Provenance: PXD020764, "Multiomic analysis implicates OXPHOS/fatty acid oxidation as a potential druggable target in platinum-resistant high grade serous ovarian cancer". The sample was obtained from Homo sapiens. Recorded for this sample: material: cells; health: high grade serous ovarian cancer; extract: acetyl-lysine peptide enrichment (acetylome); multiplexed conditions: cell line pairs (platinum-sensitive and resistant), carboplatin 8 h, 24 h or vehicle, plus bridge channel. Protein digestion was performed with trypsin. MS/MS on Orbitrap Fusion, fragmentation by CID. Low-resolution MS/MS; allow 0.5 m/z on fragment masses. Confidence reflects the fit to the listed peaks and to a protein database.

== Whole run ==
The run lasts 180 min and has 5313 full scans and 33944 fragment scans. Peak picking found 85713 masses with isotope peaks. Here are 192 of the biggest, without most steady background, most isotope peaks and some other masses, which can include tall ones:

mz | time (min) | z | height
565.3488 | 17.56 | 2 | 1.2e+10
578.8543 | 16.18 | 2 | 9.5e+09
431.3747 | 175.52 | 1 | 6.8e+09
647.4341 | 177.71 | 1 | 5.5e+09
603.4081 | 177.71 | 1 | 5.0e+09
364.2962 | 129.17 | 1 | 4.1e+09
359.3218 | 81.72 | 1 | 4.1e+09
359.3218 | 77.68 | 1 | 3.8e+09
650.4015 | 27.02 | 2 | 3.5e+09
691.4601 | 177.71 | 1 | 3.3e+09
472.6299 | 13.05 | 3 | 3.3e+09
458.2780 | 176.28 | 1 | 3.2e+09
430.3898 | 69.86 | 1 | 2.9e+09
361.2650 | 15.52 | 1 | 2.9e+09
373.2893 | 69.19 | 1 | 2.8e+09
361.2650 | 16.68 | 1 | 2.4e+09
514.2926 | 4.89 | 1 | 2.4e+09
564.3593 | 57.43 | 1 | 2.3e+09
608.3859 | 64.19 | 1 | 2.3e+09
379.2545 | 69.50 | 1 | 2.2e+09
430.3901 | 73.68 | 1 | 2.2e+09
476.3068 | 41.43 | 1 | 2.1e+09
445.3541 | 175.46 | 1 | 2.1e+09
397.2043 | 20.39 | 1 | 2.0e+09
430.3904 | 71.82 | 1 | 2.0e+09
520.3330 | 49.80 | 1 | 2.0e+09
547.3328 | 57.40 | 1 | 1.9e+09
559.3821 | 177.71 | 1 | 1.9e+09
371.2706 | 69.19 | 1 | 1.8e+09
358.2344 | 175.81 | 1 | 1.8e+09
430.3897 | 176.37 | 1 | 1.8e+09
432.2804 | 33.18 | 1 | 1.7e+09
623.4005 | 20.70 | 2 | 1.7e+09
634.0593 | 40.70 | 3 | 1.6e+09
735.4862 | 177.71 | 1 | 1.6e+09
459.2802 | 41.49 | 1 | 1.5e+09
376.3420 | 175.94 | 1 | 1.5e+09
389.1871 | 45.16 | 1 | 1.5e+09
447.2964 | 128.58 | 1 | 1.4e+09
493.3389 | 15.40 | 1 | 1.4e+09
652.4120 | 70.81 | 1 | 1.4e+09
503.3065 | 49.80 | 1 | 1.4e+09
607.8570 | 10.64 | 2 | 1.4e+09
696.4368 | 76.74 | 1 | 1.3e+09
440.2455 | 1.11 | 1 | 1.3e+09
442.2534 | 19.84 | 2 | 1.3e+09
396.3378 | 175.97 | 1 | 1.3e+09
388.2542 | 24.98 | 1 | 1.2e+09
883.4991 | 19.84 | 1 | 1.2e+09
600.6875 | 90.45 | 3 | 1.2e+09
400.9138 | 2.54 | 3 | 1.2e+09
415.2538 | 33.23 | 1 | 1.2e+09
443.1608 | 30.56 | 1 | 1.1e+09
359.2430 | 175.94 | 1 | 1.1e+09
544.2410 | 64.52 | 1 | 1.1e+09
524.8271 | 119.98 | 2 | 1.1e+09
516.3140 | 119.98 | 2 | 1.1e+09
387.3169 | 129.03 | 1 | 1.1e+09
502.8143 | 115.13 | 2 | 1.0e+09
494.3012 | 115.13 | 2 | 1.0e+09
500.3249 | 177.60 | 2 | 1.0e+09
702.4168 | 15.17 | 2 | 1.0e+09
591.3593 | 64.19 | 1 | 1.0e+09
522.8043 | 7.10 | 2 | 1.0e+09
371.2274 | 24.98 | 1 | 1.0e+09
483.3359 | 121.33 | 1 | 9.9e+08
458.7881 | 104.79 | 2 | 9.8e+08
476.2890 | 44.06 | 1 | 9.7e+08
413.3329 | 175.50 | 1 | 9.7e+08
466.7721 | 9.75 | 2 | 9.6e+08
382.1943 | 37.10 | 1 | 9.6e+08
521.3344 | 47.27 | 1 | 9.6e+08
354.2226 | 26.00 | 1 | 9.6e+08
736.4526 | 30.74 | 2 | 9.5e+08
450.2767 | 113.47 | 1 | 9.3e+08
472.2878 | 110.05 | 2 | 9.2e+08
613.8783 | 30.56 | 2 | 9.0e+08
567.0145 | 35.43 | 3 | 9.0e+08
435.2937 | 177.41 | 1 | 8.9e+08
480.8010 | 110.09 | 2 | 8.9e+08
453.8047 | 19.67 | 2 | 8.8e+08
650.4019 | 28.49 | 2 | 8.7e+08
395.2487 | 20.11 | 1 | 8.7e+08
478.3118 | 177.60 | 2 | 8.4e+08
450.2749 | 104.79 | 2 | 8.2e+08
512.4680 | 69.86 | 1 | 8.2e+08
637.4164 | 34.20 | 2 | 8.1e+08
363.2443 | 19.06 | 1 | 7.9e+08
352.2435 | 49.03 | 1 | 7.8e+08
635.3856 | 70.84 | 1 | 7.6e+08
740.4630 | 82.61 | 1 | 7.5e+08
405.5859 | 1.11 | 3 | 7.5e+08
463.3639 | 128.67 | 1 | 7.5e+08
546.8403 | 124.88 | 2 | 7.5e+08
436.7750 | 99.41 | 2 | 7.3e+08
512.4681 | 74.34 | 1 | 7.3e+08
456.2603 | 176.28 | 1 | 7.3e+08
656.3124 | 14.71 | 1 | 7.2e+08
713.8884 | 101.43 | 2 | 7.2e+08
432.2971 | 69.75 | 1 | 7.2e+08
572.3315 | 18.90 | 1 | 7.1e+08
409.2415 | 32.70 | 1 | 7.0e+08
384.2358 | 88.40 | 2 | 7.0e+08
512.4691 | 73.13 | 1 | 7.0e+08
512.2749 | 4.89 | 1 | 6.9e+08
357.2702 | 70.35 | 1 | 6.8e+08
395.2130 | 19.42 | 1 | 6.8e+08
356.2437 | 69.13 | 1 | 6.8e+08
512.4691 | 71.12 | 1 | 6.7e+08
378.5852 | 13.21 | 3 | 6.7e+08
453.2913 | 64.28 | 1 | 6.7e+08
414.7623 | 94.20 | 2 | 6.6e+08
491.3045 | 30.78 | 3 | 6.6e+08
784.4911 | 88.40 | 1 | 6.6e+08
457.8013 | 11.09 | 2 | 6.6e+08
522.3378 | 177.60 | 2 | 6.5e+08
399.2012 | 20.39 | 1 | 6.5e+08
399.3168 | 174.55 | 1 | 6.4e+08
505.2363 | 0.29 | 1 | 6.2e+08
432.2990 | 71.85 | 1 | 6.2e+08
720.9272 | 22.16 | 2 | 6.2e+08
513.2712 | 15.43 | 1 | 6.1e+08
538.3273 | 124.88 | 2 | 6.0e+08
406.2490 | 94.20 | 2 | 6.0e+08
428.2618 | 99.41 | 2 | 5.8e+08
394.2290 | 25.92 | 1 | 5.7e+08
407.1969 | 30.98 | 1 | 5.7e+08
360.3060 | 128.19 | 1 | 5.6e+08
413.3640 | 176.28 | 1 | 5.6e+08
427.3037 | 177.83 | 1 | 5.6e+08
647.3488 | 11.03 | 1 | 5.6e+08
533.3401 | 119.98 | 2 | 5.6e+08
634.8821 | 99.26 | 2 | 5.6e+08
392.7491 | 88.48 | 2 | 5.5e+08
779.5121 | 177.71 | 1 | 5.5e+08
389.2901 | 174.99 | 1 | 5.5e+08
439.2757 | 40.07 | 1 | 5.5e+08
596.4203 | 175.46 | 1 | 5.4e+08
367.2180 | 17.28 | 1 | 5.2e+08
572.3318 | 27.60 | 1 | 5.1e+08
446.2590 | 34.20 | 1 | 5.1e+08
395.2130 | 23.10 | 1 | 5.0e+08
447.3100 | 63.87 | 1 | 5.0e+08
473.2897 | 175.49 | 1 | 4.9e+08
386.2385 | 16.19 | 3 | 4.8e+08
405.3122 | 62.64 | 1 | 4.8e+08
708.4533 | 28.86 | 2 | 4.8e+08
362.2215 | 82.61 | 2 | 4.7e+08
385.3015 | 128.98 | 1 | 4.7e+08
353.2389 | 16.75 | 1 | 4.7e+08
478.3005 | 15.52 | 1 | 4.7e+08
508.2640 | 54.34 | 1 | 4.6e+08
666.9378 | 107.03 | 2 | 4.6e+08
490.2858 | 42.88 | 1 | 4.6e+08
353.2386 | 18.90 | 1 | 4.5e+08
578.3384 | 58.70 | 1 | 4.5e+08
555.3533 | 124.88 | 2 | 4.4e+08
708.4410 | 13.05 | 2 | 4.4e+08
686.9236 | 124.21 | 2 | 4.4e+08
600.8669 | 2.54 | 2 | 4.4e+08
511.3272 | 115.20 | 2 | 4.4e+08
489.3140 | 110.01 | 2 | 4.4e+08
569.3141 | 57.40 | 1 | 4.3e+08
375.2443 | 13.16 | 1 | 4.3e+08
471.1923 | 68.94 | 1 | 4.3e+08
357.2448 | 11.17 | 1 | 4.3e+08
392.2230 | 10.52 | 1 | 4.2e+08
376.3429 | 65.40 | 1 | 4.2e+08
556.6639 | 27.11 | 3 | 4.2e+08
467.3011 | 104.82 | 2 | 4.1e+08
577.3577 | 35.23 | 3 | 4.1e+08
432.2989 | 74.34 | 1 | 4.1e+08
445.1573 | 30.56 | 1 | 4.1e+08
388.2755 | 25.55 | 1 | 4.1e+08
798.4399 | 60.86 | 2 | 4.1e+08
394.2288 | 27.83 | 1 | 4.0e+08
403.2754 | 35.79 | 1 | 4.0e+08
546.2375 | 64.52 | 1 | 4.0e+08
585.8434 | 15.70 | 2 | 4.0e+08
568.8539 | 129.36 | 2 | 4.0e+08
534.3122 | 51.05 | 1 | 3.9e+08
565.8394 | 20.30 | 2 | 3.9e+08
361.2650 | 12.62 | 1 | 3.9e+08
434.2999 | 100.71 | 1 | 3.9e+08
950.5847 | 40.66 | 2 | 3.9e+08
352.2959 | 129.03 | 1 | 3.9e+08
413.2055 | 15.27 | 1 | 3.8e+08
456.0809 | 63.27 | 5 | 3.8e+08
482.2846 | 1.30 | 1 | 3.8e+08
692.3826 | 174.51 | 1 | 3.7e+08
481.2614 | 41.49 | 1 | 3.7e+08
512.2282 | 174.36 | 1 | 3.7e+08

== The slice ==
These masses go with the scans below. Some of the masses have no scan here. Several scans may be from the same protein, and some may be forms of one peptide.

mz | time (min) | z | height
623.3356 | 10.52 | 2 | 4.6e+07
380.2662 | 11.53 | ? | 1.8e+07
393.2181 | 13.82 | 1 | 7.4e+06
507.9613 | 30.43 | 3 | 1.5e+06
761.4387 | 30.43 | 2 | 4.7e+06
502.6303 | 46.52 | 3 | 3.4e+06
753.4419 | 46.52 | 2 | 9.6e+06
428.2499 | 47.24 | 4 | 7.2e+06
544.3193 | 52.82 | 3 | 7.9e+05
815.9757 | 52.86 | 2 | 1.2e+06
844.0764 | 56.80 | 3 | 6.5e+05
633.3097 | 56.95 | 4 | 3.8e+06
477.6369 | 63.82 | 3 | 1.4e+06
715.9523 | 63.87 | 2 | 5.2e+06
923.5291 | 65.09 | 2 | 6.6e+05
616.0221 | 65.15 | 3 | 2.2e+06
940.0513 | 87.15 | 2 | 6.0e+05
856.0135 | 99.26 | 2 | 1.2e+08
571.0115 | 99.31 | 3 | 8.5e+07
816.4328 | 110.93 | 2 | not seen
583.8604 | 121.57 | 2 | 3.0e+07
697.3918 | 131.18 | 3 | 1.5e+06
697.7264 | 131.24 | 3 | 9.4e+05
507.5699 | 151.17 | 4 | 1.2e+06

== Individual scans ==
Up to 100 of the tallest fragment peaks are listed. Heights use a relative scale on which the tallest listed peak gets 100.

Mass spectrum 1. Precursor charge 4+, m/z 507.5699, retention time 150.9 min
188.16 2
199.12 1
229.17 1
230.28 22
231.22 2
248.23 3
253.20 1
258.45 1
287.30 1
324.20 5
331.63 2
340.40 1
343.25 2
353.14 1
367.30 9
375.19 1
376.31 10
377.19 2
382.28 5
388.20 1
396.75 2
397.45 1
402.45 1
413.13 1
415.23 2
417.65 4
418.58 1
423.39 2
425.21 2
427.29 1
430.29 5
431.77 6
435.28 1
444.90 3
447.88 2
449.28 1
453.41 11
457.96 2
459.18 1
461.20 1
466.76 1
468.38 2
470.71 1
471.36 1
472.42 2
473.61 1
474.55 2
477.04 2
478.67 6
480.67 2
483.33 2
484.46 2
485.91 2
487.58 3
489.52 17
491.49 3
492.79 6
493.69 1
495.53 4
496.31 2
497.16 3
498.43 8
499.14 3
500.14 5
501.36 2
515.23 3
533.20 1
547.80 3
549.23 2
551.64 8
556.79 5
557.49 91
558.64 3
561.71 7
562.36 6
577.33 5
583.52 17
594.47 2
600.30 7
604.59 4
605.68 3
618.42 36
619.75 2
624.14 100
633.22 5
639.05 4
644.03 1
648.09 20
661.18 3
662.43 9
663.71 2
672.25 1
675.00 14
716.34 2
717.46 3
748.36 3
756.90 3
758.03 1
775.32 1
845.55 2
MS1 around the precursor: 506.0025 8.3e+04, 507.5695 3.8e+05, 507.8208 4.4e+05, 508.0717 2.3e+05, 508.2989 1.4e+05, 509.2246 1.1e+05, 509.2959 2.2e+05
Call: [TMT6plex]-LSFREFLLIFRK[TMT6plex]
Assignment confidence: almost certain
From: EF-hand domain-containing protein D2 (EFHD2, Q96C19)
Assignments:
367.30	b4++
376.31	y1
377.19	y1 isotope
430.29	b2
453.41	y5++
577.33	b3
583.52	y7++
618.42	b8++
648.09	y8++
662.43	y3-NH3
675.00	b9++

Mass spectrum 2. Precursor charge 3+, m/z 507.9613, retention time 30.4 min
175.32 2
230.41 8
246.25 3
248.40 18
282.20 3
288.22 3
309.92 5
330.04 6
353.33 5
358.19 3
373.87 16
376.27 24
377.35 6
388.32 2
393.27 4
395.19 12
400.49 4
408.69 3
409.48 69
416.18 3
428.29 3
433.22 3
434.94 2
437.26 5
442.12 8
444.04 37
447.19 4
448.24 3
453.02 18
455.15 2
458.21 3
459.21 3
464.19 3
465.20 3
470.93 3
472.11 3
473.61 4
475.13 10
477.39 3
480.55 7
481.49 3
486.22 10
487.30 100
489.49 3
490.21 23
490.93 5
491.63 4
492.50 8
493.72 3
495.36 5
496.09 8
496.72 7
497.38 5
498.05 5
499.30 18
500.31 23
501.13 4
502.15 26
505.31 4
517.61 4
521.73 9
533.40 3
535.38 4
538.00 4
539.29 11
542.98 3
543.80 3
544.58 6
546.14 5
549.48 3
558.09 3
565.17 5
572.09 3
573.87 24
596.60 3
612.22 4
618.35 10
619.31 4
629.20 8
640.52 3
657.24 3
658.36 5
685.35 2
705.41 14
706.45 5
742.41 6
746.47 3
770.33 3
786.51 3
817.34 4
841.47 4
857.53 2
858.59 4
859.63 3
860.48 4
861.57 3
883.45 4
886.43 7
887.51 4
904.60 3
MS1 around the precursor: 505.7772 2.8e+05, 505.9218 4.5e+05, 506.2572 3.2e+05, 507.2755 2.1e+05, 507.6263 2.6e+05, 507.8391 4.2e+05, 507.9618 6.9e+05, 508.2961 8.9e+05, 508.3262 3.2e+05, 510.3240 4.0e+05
Call: [TMT6plex]-AK[Acetyl]M[Oxidation]QASIEK[TMT6plex]
Assignment confidence: highly likely
From: Nucleophosmin (NPM1, P06748)
Assignments:
373.87	b4++
376.27	y1
377.35	y1 isotope
409.48	b5++
444.04	b6-H2O++ or y6-H2O++
453.02	y6++ or b6++
487.30	y2-H2O
500.31	b7-H2O++
502.15	precursor-H2O+++
505.31	y2
573.87	b8++
618.35	y3 or b3
705.41	y4
706.45	y4 isotope
746.47	b4
817.34	b5

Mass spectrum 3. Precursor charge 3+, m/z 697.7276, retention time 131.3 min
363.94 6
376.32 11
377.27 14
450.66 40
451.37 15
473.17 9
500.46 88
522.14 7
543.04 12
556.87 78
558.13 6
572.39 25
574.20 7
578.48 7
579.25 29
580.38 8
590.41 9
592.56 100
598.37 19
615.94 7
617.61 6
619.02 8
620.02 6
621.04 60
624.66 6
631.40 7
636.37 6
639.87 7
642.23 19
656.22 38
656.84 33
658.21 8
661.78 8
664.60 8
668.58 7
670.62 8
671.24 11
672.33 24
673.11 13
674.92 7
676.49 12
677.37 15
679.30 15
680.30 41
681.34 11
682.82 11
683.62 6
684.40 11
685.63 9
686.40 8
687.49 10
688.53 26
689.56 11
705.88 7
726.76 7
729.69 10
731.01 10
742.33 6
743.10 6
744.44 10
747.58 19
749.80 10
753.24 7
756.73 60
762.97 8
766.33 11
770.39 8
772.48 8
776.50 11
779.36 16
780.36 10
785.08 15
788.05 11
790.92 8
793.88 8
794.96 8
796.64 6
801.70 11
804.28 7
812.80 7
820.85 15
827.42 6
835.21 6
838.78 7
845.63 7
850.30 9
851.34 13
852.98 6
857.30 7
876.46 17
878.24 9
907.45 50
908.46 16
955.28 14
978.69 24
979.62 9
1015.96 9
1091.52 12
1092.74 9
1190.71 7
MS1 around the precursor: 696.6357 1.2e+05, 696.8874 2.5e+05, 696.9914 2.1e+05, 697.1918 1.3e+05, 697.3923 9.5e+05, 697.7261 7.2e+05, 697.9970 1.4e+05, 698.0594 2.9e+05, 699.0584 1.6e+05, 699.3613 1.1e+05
Call: [TMT6plex]-DALSHFVIAGAVTGSLFR isolated at M+1
Assignment confidence: almost certain
From: Complex I assembly factor TIMMDC1, mitochondrial (TIMMDC1, Q9NPL8)
Assignments:
377.27	b5++
450.66	b6++
500.46	b7++
556.87	b8++
579.25	y5
580.38	y5 isotope
592.56	b9++
621.04	b10++
656.22	b11++
680.30	y6
681.34	y6 isotope
705.88	b12++
753.24	b5
756.73	b13++
779.36	y7
780.36	y7 isotope
785.08	b14++
850.30	y8
907.45	y9
908.46	y9 isotope
1091.52	y11
1190.71	y12

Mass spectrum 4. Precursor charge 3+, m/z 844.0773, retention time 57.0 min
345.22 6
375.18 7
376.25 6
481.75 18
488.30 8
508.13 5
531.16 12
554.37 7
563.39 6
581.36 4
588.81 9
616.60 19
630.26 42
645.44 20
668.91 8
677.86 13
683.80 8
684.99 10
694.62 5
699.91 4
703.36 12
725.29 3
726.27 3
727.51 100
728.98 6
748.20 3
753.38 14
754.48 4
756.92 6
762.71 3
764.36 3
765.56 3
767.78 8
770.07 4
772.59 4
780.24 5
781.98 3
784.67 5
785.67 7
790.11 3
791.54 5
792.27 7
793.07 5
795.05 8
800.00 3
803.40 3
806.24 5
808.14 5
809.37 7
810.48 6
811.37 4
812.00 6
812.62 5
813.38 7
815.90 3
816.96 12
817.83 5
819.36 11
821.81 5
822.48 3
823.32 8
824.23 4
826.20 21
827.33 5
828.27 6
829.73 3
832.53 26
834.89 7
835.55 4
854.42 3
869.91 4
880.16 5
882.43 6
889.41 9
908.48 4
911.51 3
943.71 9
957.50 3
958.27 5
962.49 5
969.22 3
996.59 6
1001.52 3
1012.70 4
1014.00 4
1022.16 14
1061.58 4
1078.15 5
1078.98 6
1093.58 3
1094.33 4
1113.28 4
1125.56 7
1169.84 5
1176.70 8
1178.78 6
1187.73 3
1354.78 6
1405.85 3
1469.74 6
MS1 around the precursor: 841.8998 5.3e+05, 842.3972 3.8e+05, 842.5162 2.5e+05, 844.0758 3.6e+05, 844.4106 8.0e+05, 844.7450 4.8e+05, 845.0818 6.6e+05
Call: [TMT6plex]-DYHFK[Acetyl]VDNDENEHQLSLR
Assignment confidence: almost certain
From: Nucleophosmin (NPM1, P06748)
Assignments:
345.22	b1
481.75	b5++
488.30	y4
563.39	y9++
588.81	b7++
616.60	y5
645.44	b3
668.91	y11-H2O++
677.86	y11++
703.36	b9++
753.38	y6
754.48	y6 isotope
882.43	y7
889.41	b12++
943.71	y15++
962.49	b5
996.59	y8
1022.16	b14++
1061.58	b6
1125.56	y9
1176.70	b7
1354.78	y11
1405.85	b9
1469.74	y12

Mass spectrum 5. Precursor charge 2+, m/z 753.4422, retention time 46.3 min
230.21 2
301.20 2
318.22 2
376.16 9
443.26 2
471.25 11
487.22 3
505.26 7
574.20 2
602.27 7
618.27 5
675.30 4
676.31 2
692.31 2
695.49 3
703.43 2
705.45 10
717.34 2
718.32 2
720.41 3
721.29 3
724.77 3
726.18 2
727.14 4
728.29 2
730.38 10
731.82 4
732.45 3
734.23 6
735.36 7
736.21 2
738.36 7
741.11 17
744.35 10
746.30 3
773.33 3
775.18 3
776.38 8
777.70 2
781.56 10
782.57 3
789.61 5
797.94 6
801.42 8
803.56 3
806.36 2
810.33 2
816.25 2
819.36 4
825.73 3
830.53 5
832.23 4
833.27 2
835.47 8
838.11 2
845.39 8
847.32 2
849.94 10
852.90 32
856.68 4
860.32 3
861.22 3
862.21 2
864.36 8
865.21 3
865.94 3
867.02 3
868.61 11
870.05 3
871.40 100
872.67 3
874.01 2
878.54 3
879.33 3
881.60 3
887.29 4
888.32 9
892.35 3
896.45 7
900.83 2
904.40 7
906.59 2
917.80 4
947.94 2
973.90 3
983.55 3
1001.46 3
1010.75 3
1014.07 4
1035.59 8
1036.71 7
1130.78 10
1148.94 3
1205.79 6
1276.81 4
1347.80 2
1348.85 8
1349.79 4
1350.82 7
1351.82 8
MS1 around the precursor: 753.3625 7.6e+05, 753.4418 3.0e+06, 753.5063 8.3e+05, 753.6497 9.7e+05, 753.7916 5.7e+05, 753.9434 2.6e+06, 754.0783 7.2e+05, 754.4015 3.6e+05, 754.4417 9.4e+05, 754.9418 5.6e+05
Compared with scan 2, the neutral mass is about 15.99 Da lighter. Recurring here: scan 2's y1, y2 and y4. Shifted by that mass: scan 2's b4 to 730.38, b5 to 801.42.
Call: [TMT6plex]-AK[Acetyl]MQASIEK[TMT6plex]
Assignment confidence: almost certain
From: Nucleophosmin (NPM1, P06748)
Assignments:
301.20	b1
376.16	y1
443.26	a2
471.25	b2
487.22	y2-H2O
505.26	y2
602.27	b3
618.27	y3
705.45	y4
730.38	b4
744.35	precursor-H2O++
776.38	y5
801.42	b5
871.40	b6-NH3
888.32	b6
904.40	y6
983.55	b7-H2O
1001.46	b7
1035.59	y7
1036.71	y7 isotope

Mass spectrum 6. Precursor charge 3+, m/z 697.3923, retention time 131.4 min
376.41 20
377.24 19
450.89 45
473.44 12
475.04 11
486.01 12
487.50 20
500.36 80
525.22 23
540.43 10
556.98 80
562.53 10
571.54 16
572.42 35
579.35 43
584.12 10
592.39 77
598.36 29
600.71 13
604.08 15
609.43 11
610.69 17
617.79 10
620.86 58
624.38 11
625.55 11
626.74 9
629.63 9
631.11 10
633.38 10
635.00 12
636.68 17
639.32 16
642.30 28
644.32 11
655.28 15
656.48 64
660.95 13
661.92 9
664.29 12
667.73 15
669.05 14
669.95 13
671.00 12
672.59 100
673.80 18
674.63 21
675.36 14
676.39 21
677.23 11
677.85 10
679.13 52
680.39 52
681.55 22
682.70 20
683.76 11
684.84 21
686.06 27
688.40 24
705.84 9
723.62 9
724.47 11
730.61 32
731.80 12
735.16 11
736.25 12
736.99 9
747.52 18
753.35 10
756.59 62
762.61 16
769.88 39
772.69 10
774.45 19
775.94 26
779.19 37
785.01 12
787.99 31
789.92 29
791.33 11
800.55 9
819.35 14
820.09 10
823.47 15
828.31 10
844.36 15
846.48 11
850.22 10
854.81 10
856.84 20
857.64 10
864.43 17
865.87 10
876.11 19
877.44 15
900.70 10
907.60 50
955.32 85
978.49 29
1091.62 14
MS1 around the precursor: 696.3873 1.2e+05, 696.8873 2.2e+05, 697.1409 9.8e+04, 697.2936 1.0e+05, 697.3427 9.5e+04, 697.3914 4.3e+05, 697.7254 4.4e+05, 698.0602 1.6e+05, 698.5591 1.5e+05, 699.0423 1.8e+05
Call: [TMT6plex]-DALSHFVIAGAVTGSLFR
Assignment confidence: almost certain
From: Complex I assembly factor TIMMDC1, mitochondrial (TIMMDC1, Q9NPL8)
Assignments:
450.89	b6++
500.36	b7++
556.98	b8++
579.35	y5
592.39	b9++
620.86	b10++
656.48	b11++
680.39	y6
681.55	y6 isotope
753.35	b5
756.59	b13++
779.19	y7
785.01	b14++
907.60	y9
978.49	y10
1091.62	y11

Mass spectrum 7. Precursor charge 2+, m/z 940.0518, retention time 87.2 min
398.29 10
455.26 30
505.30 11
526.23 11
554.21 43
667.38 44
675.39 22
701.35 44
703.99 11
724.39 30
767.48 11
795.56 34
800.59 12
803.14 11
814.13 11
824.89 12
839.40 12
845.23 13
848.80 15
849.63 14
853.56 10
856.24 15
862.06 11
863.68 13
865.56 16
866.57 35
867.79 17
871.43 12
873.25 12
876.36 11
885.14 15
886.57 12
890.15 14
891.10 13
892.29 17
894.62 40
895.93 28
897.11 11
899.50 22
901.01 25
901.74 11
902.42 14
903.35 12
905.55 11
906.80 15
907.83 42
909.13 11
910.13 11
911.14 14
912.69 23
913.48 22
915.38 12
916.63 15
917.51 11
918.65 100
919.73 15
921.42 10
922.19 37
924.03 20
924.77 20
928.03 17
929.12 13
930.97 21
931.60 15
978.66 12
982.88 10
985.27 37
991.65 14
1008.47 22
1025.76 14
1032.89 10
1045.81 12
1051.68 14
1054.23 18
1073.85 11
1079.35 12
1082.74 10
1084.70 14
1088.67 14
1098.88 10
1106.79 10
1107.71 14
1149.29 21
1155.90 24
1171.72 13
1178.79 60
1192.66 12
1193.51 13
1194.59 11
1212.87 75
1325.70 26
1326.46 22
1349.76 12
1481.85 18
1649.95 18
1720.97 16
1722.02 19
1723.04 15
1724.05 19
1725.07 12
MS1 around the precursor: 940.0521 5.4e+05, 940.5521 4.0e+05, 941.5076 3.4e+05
Call: [TMT6plex]-PAGVLGAVNK[Acetyl]PLSATGR
Assignment confidence: almost certain
From: Sister chromatid cohesion protein PDS5 homolog A (PDS5A, Q29RF7)
Assignments:
398.29	b2
455.26	b3
526.23	a4
554.21	b4
667.38	b5
701.35	y7
724.39	b6
767.48	a7
795.56	b7
871.43	y8
894.62	b8
930.97	precursor-H2O++
985.27	y9
1008.47	b9
1084.70	y10
1178.79	b10
1212.87	y12
1325.70	y13
1481.85	y15

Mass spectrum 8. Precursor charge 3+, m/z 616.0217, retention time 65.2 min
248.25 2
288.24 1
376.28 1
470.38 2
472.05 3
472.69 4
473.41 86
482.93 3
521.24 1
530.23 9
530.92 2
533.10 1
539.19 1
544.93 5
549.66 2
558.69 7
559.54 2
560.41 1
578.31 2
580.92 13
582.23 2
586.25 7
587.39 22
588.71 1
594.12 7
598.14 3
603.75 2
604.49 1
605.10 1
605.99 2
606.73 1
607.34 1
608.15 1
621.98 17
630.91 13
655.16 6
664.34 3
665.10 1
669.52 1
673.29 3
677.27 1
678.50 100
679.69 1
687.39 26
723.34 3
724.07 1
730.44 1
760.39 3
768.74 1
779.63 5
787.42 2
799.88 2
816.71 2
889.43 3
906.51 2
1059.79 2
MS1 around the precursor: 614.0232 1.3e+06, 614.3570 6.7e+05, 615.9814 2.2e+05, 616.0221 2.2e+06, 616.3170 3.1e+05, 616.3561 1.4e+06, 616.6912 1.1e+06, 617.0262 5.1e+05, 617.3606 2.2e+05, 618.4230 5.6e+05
Call: [TMT6plex]-MQASIEK[Acetyl]GGSLPK[TMT6plex]
Assignment confidence: almost certain
From: Nucleophosmin (NPM1, P06748)
Assignments:
473.41	y2
530.23	b7++
558.69	b8++
586.25	y3
587.39	b9++
621.98	b10-H2O++
630.91	b10++
673.29	y4
678.50	b11-H2O++
687.39	b11++
760.39	b5
889.43	b6

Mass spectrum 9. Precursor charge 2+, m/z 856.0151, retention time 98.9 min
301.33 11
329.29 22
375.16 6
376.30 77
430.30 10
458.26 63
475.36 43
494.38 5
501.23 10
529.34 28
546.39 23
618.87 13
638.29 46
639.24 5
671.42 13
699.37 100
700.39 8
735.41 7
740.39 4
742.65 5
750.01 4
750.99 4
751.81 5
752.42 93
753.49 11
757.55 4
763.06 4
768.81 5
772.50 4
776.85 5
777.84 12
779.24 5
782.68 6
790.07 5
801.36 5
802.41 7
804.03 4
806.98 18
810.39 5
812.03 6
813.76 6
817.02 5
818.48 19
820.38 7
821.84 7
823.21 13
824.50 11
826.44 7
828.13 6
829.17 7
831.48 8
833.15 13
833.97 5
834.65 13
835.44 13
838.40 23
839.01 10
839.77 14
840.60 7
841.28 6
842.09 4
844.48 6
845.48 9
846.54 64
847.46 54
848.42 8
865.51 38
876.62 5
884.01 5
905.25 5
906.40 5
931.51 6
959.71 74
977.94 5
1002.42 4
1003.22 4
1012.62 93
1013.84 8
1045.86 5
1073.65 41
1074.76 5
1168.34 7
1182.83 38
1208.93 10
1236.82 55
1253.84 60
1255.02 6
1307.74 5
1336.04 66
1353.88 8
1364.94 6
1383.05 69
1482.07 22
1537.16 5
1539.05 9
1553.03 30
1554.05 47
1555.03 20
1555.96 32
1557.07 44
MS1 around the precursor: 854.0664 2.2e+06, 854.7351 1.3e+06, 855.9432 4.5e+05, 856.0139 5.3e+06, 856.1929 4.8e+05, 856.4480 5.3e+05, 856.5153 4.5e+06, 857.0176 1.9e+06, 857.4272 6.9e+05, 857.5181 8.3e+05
Call: [TMT6plex]-VEAK[Acetyl]FINYVK[TMT6plex]
Assignment confidence: almost certain
From: Nucleophosmin (NPM1, P06748)
Assignments:
301.33	a1
329.29	b1
376.30	y1
430.30	a2
458.26	b2
475.36	y2
501.23	a3
529.34	b3
638.29	y3
639.24	y3 isotope
671.42	a4
699.37	b4
700.39	b4 isotope
735.41	y4-NH3
752.42	y4
753.49	y4 isotope
818.48	a5
846.54	b5
865.51	y5
959.71	b6
1012.62	y6
1073.65	b7
1074.76	b7 isotope
1182.83	y7
1236.82	b8
1253.84	y8
1255.02	y8 isotope
1307.74	a9
1364.94	y9-H2O
1383.05	y9

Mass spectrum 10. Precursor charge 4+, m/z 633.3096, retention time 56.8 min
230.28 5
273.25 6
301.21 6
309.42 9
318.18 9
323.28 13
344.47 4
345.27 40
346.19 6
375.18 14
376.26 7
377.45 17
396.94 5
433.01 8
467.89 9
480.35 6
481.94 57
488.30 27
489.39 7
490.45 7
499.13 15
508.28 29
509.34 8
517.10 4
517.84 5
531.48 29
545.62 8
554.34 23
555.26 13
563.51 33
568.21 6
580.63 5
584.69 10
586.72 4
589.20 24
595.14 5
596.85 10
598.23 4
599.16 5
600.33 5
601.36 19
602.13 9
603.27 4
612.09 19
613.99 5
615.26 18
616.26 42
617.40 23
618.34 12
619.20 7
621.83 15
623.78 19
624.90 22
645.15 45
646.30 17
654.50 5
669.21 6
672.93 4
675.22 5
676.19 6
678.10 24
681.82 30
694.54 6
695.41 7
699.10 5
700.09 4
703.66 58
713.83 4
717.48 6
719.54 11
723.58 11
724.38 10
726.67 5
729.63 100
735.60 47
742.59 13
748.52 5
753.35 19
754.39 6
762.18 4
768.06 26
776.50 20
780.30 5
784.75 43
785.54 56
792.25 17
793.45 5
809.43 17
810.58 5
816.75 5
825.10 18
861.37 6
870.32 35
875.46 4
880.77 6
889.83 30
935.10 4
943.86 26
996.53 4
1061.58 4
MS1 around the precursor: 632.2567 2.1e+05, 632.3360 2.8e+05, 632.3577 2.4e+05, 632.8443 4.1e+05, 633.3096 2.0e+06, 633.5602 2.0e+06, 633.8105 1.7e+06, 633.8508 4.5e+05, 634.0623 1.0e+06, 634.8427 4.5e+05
The same neutral mass as scan 4, in a different charge state and at about the same time. The peaks in common include that scan's b12++, y4, y5, y6, y8, y9++, y11++ and y15++.
Call: [TMT6plex]-DYHFK[Acetyl]VDNDENEHQLSLR
Assignment confidence: almost certain
From: Nucleophosmin (NPM1, P06748)
Assignments:
323.28	b3++
345.27	b1
375.18	y3
377.45	y6++
480.35	a2
481.94	b5++
488.30	y4
489.39	y4 isotope
508.28	b2
509.34	b2 isotope
531.48	b6++
563.51	y9++
616.26	y5
645.15	b3
646.30	b3 isotope
678.10	y11++
681.82	b14+++
703.66	b9++
719.54	b15+++
729.63	y17+++
735.60	y12++
753.35	y6
754.39	y6 isotope
768.06	b10++
784.75	y13++
792.25	b4
793.45	b4 isotope
825.10	b11++
870.32	y14++
889.83	b12++
943.86	y15++
996.53	y8
1061.58	b6

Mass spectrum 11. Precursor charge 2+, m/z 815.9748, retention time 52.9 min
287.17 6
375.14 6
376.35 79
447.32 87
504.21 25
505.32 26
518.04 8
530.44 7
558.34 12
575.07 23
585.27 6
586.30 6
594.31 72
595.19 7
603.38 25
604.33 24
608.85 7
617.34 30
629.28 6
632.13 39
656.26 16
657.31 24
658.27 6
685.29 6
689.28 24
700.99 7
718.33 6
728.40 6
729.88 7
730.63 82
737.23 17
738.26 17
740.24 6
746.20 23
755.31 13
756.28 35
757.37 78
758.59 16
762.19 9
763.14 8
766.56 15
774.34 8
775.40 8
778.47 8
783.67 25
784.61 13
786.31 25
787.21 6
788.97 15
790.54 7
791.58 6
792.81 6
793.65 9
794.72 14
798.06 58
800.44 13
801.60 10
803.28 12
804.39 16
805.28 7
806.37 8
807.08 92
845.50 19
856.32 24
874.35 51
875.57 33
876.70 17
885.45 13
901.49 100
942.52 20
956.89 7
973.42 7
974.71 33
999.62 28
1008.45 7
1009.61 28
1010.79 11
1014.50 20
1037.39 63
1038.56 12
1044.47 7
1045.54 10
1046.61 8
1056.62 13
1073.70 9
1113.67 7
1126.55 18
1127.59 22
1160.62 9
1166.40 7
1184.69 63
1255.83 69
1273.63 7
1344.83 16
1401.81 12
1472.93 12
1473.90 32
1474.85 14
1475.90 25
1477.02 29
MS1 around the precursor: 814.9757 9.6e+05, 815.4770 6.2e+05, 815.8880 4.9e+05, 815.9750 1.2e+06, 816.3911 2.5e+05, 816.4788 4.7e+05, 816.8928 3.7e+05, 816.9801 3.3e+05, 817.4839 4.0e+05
Call: [TMT6plex]-GPSSVEDIK[Acetyl]AK[TMT6plex]
Assignment confidence: almost certain
From: Nucleophosmin (NPM1, P06748)
Assignments:
287.17	b1
376.35	y1
447.32	y2
530.44	a4
558.34	b4
617.34	y3
657.31	b5
658.27	b5 isotope
730.63	y4
786.31	b6
787.21	b6 isotope
807.08	precursor-H2O++
845.50	y5
901.49	b7
974.71	y6
1014.50	b8
1056.62	y7-NH3
1073.70	y7
1160.62	y8
1184.69	b9
1255.83	b10
1344.83	y10

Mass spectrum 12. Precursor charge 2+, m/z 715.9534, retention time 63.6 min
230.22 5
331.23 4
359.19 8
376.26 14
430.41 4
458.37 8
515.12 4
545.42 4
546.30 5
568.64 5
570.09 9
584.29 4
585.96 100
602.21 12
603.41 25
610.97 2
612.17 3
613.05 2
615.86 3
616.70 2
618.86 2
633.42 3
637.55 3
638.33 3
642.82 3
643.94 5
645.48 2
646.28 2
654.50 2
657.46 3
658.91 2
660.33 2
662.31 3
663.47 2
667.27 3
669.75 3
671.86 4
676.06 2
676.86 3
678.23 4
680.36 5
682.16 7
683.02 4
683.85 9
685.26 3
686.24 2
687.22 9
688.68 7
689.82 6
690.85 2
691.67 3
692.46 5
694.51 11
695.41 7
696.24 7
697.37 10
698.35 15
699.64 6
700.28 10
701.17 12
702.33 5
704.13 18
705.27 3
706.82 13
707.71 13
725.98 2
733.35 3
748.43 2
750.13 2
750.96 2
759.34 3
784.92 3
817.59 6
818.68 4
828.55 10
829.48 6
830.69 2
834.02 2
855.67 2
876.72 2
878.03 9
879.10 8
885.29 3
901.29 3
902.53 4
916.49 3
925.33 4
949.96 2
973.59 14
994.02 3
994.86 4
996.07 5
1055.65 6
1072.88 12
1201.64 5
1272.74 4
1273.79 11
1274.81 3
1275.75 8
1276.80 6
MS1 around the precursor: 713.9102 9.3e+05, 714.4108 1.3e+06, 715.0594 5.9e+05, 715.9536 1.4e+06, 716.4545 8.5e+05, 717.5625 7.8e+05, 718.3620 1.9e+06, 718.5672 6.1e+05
Call: [TMT6plex]-EVGSIIGK[Acetyl]K[TMT6plex]
Assignment confidence: almost certain
From: Poly(rC)-binding protein 1 (PCBP1, Q15365) (or a close relative)
Assignments:
331.23	a1
359.19	b1
376.26	y1
458.37	b2
546.30	y2
584.29	b4-H2O
602.21	b4
603.41	y3
697.37	b5-H2O
706.82	precursor-H2O++
828.55	b6
973.59	y7
1072.88	y8

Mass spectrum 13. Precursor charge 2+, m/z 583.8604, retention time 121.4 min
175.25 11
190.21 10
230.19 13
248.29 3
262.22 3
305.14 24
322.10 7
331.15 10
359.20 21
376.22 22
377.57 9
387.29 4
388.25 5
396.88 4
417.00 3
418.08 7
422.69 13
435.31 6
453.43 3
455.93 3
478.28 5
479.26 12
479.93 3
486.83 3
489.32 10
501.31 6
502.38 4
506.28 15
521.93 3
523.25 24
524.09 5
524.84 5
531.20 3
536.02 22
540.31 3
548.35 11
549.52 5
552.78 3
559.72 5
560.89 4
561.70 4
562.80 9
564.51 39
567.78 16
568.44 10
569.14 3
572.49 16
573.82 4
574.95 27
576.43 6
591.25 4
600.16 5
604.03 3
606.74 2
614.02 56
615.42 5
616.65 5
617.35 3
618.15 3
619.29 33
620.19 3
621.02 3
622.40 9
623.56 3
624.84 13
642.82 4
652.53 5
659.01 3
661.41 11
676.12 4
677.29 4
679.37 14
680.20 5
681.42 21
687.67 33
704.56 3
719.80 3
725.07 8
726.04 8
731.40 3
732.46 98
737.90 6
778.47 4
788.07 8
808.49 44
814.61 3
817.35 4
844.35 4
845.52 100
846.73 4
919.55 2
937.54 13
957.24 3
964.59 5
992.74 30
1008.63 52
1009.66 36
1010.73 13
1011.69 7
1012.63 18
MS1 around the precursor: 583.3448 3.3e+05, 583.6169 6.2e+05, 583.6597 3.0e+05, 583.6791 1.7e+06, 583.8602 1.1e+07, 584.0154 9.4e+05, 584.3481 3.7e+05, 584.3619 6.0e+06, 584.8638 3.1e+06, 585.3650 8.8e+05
Call: [TMT6plex]-EFLLIFR
Assignment confidence: almost certain
From: EF-hand domain-containing protein D2 (EFHD2, Q96C19)
Assignments:
175.25	y1
305.14	y2-NH3
322.10	y2
331.15	a1 or y5++
359.20	b1
435.31	y3
478.28	a2
506.28	b2
548.35	y4
549.52	y4 isotope
574.95	precursor-H2O++
619.29	b3
620.19	b3 isotope
661.41	y5
732.46	b4
808.49	y6
845.52	b5
964.59	a6
992.74	b6

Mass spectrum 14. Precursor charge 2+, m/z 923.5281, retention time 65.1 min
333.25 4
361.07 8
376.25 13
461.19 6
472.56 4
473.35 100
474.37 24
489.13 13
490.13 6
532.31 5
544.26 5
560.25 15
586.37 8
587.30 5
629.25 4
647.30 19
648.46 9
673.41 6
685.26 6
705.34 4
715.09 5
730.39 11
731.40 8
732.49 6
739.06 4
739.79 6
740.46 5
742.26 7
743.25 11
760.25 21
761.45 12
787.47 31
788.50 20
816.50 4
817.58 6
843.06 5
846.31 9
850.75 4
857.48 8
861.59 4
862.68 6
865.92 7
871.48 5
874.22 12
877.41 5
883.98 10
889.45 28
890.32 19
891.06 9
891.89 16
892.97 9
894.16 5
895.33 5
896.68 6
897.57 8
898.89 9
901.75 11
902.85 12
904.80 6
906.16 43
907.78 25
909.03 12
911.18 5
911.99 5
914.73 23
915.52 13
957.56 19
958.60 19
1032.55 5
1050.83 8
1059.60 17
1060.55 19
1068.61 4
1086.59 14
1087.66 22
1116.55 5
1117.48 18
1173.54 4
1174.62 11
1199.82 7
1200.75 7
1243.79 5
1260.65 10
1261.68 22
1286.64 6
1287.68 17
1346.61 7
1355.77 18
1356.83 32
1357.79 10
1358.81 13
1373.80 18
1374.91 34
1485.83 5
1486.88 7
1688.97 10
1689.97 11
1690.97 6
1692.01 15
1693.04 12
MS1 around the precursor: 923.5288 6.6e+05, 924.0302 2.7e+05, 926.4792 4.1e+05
The same neutral mass as scan 8, at another charge and at about the same time. The peaks in common include scan 8's b6, y2, y3 and y4.
Call: [TMT6plex]-MQASIEK[Acetyl]GGSLPK[TMT6plex]
Assignment confidence: almost certain
From: Nucleophosmin (NPM1, P06748)
Assignments:
333.25	a1
361.07	b1
376.25	y1
461.19	a2
473.35	y2
474.37	y2 isotope
489.13	b2
490.13	b2 isotope
532.31	a3
560.25	b3
586.37	y3
629.25	b4-H2O
647.30	b4
648.46	b4 isotope
673.41	y4
730.39	y5
743.25	b5-NH3 or y12++
787.47	y6
788.50	y6 isotope
871.48	b6-H2O
889.45	b6
890.32	b6 isotope
914.73	precursor-H2O++
957.56	y7
1059.60	b7
1068.61	y8-H2O
1086.59	y8
1116.55	b8
1173.54	b9
1199.82	y9
1260.65	b10
1286.64	y10
1355.77	b11-H2O
1357.79	y11
1373.80	b11
1485.83	y12

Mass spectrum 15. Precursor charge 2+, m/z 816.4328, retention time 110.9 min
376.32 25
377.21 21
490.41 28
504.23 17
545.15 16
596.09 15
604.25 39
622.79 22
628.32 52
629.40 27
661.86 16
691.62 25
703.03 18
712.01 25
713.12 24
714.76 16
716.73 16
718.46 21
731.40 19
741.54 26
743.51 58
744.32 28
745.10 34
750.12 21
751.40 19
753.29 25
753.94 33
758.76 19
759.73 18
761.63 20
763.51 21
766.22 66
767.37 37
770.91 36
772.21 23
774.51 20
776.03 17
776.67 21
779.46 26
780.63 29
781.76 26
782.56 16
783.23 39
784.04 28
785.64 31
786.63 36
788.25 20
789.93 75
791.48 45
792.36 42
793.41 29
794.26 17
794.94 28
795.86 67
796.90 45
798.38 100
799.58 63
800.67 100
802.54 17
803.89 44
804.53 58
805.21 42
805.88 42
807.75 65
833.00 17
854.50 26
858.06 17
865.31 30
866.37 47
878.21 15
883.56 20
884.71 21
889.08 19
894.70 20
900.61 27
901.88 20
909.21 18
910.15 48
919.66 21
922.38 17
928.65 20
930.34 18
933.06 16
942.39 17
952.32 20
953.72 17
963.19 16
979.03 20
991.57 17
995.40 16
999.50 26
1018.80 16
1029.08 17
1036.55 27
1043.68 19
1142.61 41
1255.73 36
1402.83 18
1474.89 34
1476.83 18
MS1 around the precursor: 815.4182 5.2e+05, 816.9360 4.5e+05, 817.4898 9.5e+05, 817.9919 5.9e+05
Call: [TMT6plex]-FINYVK[Acetyl]NC[Carbamidomethyl]FR
Assignment confidence: highly likely
From: Nucleophosmin (NPM1, P06748)
Assignments:
490.41	b2
596.09	y4
604.25	b3
628.32	y9++
766.22	y5
807.75	precursor-H2O++
865.31	y6
866.37	b5
1036.55	b6
1142.61	y8
1255.73	y9

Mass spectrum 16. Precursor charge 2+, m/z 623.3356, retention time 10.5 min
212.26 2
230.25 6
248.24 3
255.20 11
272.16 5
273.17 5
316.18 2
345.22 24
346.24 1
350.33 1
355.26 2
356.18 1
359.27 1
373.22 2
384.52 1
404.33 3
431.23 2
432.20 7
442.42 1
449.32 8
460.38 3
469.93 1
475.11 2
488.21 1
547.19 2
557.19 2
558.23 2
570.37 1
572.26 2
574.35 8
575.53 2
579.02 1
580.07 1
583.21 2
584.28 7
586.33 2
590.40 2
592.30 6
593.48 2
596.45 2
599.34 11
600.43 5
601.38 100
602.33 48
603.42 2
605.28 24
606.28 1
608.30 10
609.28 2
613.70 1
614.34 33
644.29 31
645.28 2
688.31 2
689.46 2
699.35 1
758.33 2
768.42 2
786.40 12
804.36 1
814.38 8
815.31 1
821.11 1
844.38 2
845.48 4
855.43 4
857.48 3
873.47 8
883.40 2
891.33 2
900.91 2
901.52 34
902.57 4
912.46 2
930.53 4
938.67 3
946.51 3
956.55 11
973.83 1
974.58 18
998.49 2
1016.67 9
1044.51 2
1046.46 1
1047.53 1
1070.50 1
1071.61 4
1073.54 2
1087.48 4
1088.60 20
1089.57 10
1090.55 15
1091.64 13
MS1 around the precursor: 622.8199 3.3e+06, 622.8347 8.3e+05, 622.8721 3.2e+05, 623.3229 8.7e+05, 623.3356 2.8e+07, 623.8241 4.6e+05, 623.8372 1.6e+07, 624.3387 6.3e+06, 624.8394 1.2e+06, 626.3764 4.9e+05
Call: [TMT6plex]-DSK[Acetyl]PSSTPR
Assignment confidence: almost certain
From: Nucleophosmin (NPM1, P06748)
Assignments:
255.20	y2-NH3
272.16	y2
345.22	b1
355.26	y3-H2O
373.22	y3
404.33	a2
432.20	b2
460.38	y4
547.19	y5
574.35	a3
584.28	b3-H2O
614.34	precursor-H2O++
644.29	y6
645.28	y6 isotope
768.42	b5-H2O
786.40	b5
814.38	y7
815.31	y7 isotope
845.48	a6
855.43	b6-H2O
873.47	b6
901.52	y8
902.57	y8 isotope
946.51	a7
956.55	b7-H2O
974.58	b7
1071.61	b8

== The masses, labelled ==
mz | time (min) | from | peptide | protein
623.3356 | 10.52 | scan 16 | [TMT6plex]-DSK[Acetyl]PSSTPR | NPM1
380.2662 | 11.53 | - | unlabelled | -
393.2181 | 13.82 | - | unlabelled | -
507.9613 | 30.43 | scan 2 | [TMT6plex]-AK[Acetyl]M[Oxidation]QASIEK[TMT6plex] | NPM1
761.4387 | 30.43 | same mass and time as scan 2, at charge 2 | [TMT6plex]-AK[Acetyl]M[Oxidation]QASIEK[TMT6plex] | NPM1
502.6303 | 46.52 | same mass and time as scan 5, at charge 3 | [TMT6plex]-AK[Acetyl]MQASIEK[TMT6plex] | NPM1
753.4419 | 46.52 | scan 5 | [TMT6plex]-AK[Acetyl]MQASIEK[TMT6plex] | NPM1
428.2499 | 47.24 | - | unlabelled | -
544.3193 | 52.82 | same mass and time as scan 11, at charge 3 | [TMT6plex]-GPSSVEDIK[Acetyl]AK[TMT6plex] | NPM1
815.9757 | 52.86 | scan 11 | [TMT6plex]-GPSSVEDIK[Acetyl]AK[TMT6plex] | NPM1
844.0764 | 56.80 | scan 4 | [TMT6plex]-DYHFK[Acetyl]VDNDENEHQLSLR | NPM1
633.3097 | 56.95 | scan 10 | [TMT6plex]-DYHFK[Acetyl]VDNDENEHQLSLR | NPM1
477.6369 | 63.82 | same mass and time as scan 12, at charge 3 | [TMT6plex]-EVGSIIGK[Acetyl]K[TMT6plex] | PCBP1 (or a close relative)
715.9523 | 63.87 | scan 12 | [TMT6plex]-EVGSIIGK[Acetyl]K[TMT6plex] | PCBP1 (or a close relative)
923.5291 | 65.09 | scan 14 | [TMT6plex]-MQASIEK[Acetyl]GGSLPK[TMT6plex] | NPM1
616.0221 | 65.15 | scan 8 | [TMT6plex]-MQASIEK[Acetyl]GGSLPK[TMT6plex] | NPM1
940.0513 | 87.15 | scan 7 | [TMT6plex]-PAGVLGAVNK[Acetyl]PLSATGR | PDS5A
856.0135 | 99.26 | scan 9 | [TMT6plex]-VEAK[Acetyl]FINYVK[TMT6plex] | NPM1
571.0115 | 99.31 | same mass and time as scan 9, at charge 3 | [TMT6plex]-VEAK[Acetyl]FINYVK[TMT6plex] | NPM1
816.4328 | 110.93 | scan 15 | [TMT6plex]-FINYVK[Acetyl]NC[Carbamidomethyl]FR | NPM1
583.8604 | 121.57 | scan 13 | [TMT6plex]-EFLLIFR | EFHD2
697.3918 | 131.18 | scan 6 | [TMT6plex]-DALSHFVIAGAVTGSLFR | TIMMDC1
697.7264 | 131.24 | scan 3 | [TMT6plex]-DALSHFVIAGAVTGSLFR isolated at M+1 | TIMMDC1
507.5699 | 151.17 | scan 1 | [TMT6plex]-LSFREFLLIFRK[TMT6plex] | EFHD2

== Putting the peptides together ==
- Scans 1 and 13: 2 peptides of EF-hand domain-containing protein D2 (EFHD2, Q96C19). These scans cover residues 148-159 of its 240 residues.
- Scans 2, 4, 5, 8, 9, 10, 11, 14, 15 and 16: 7 peptides of Nucleophosmin (NPM1, P06748). These scans cover residues 28-45, 213-221 and 240-277 of its 294 residues.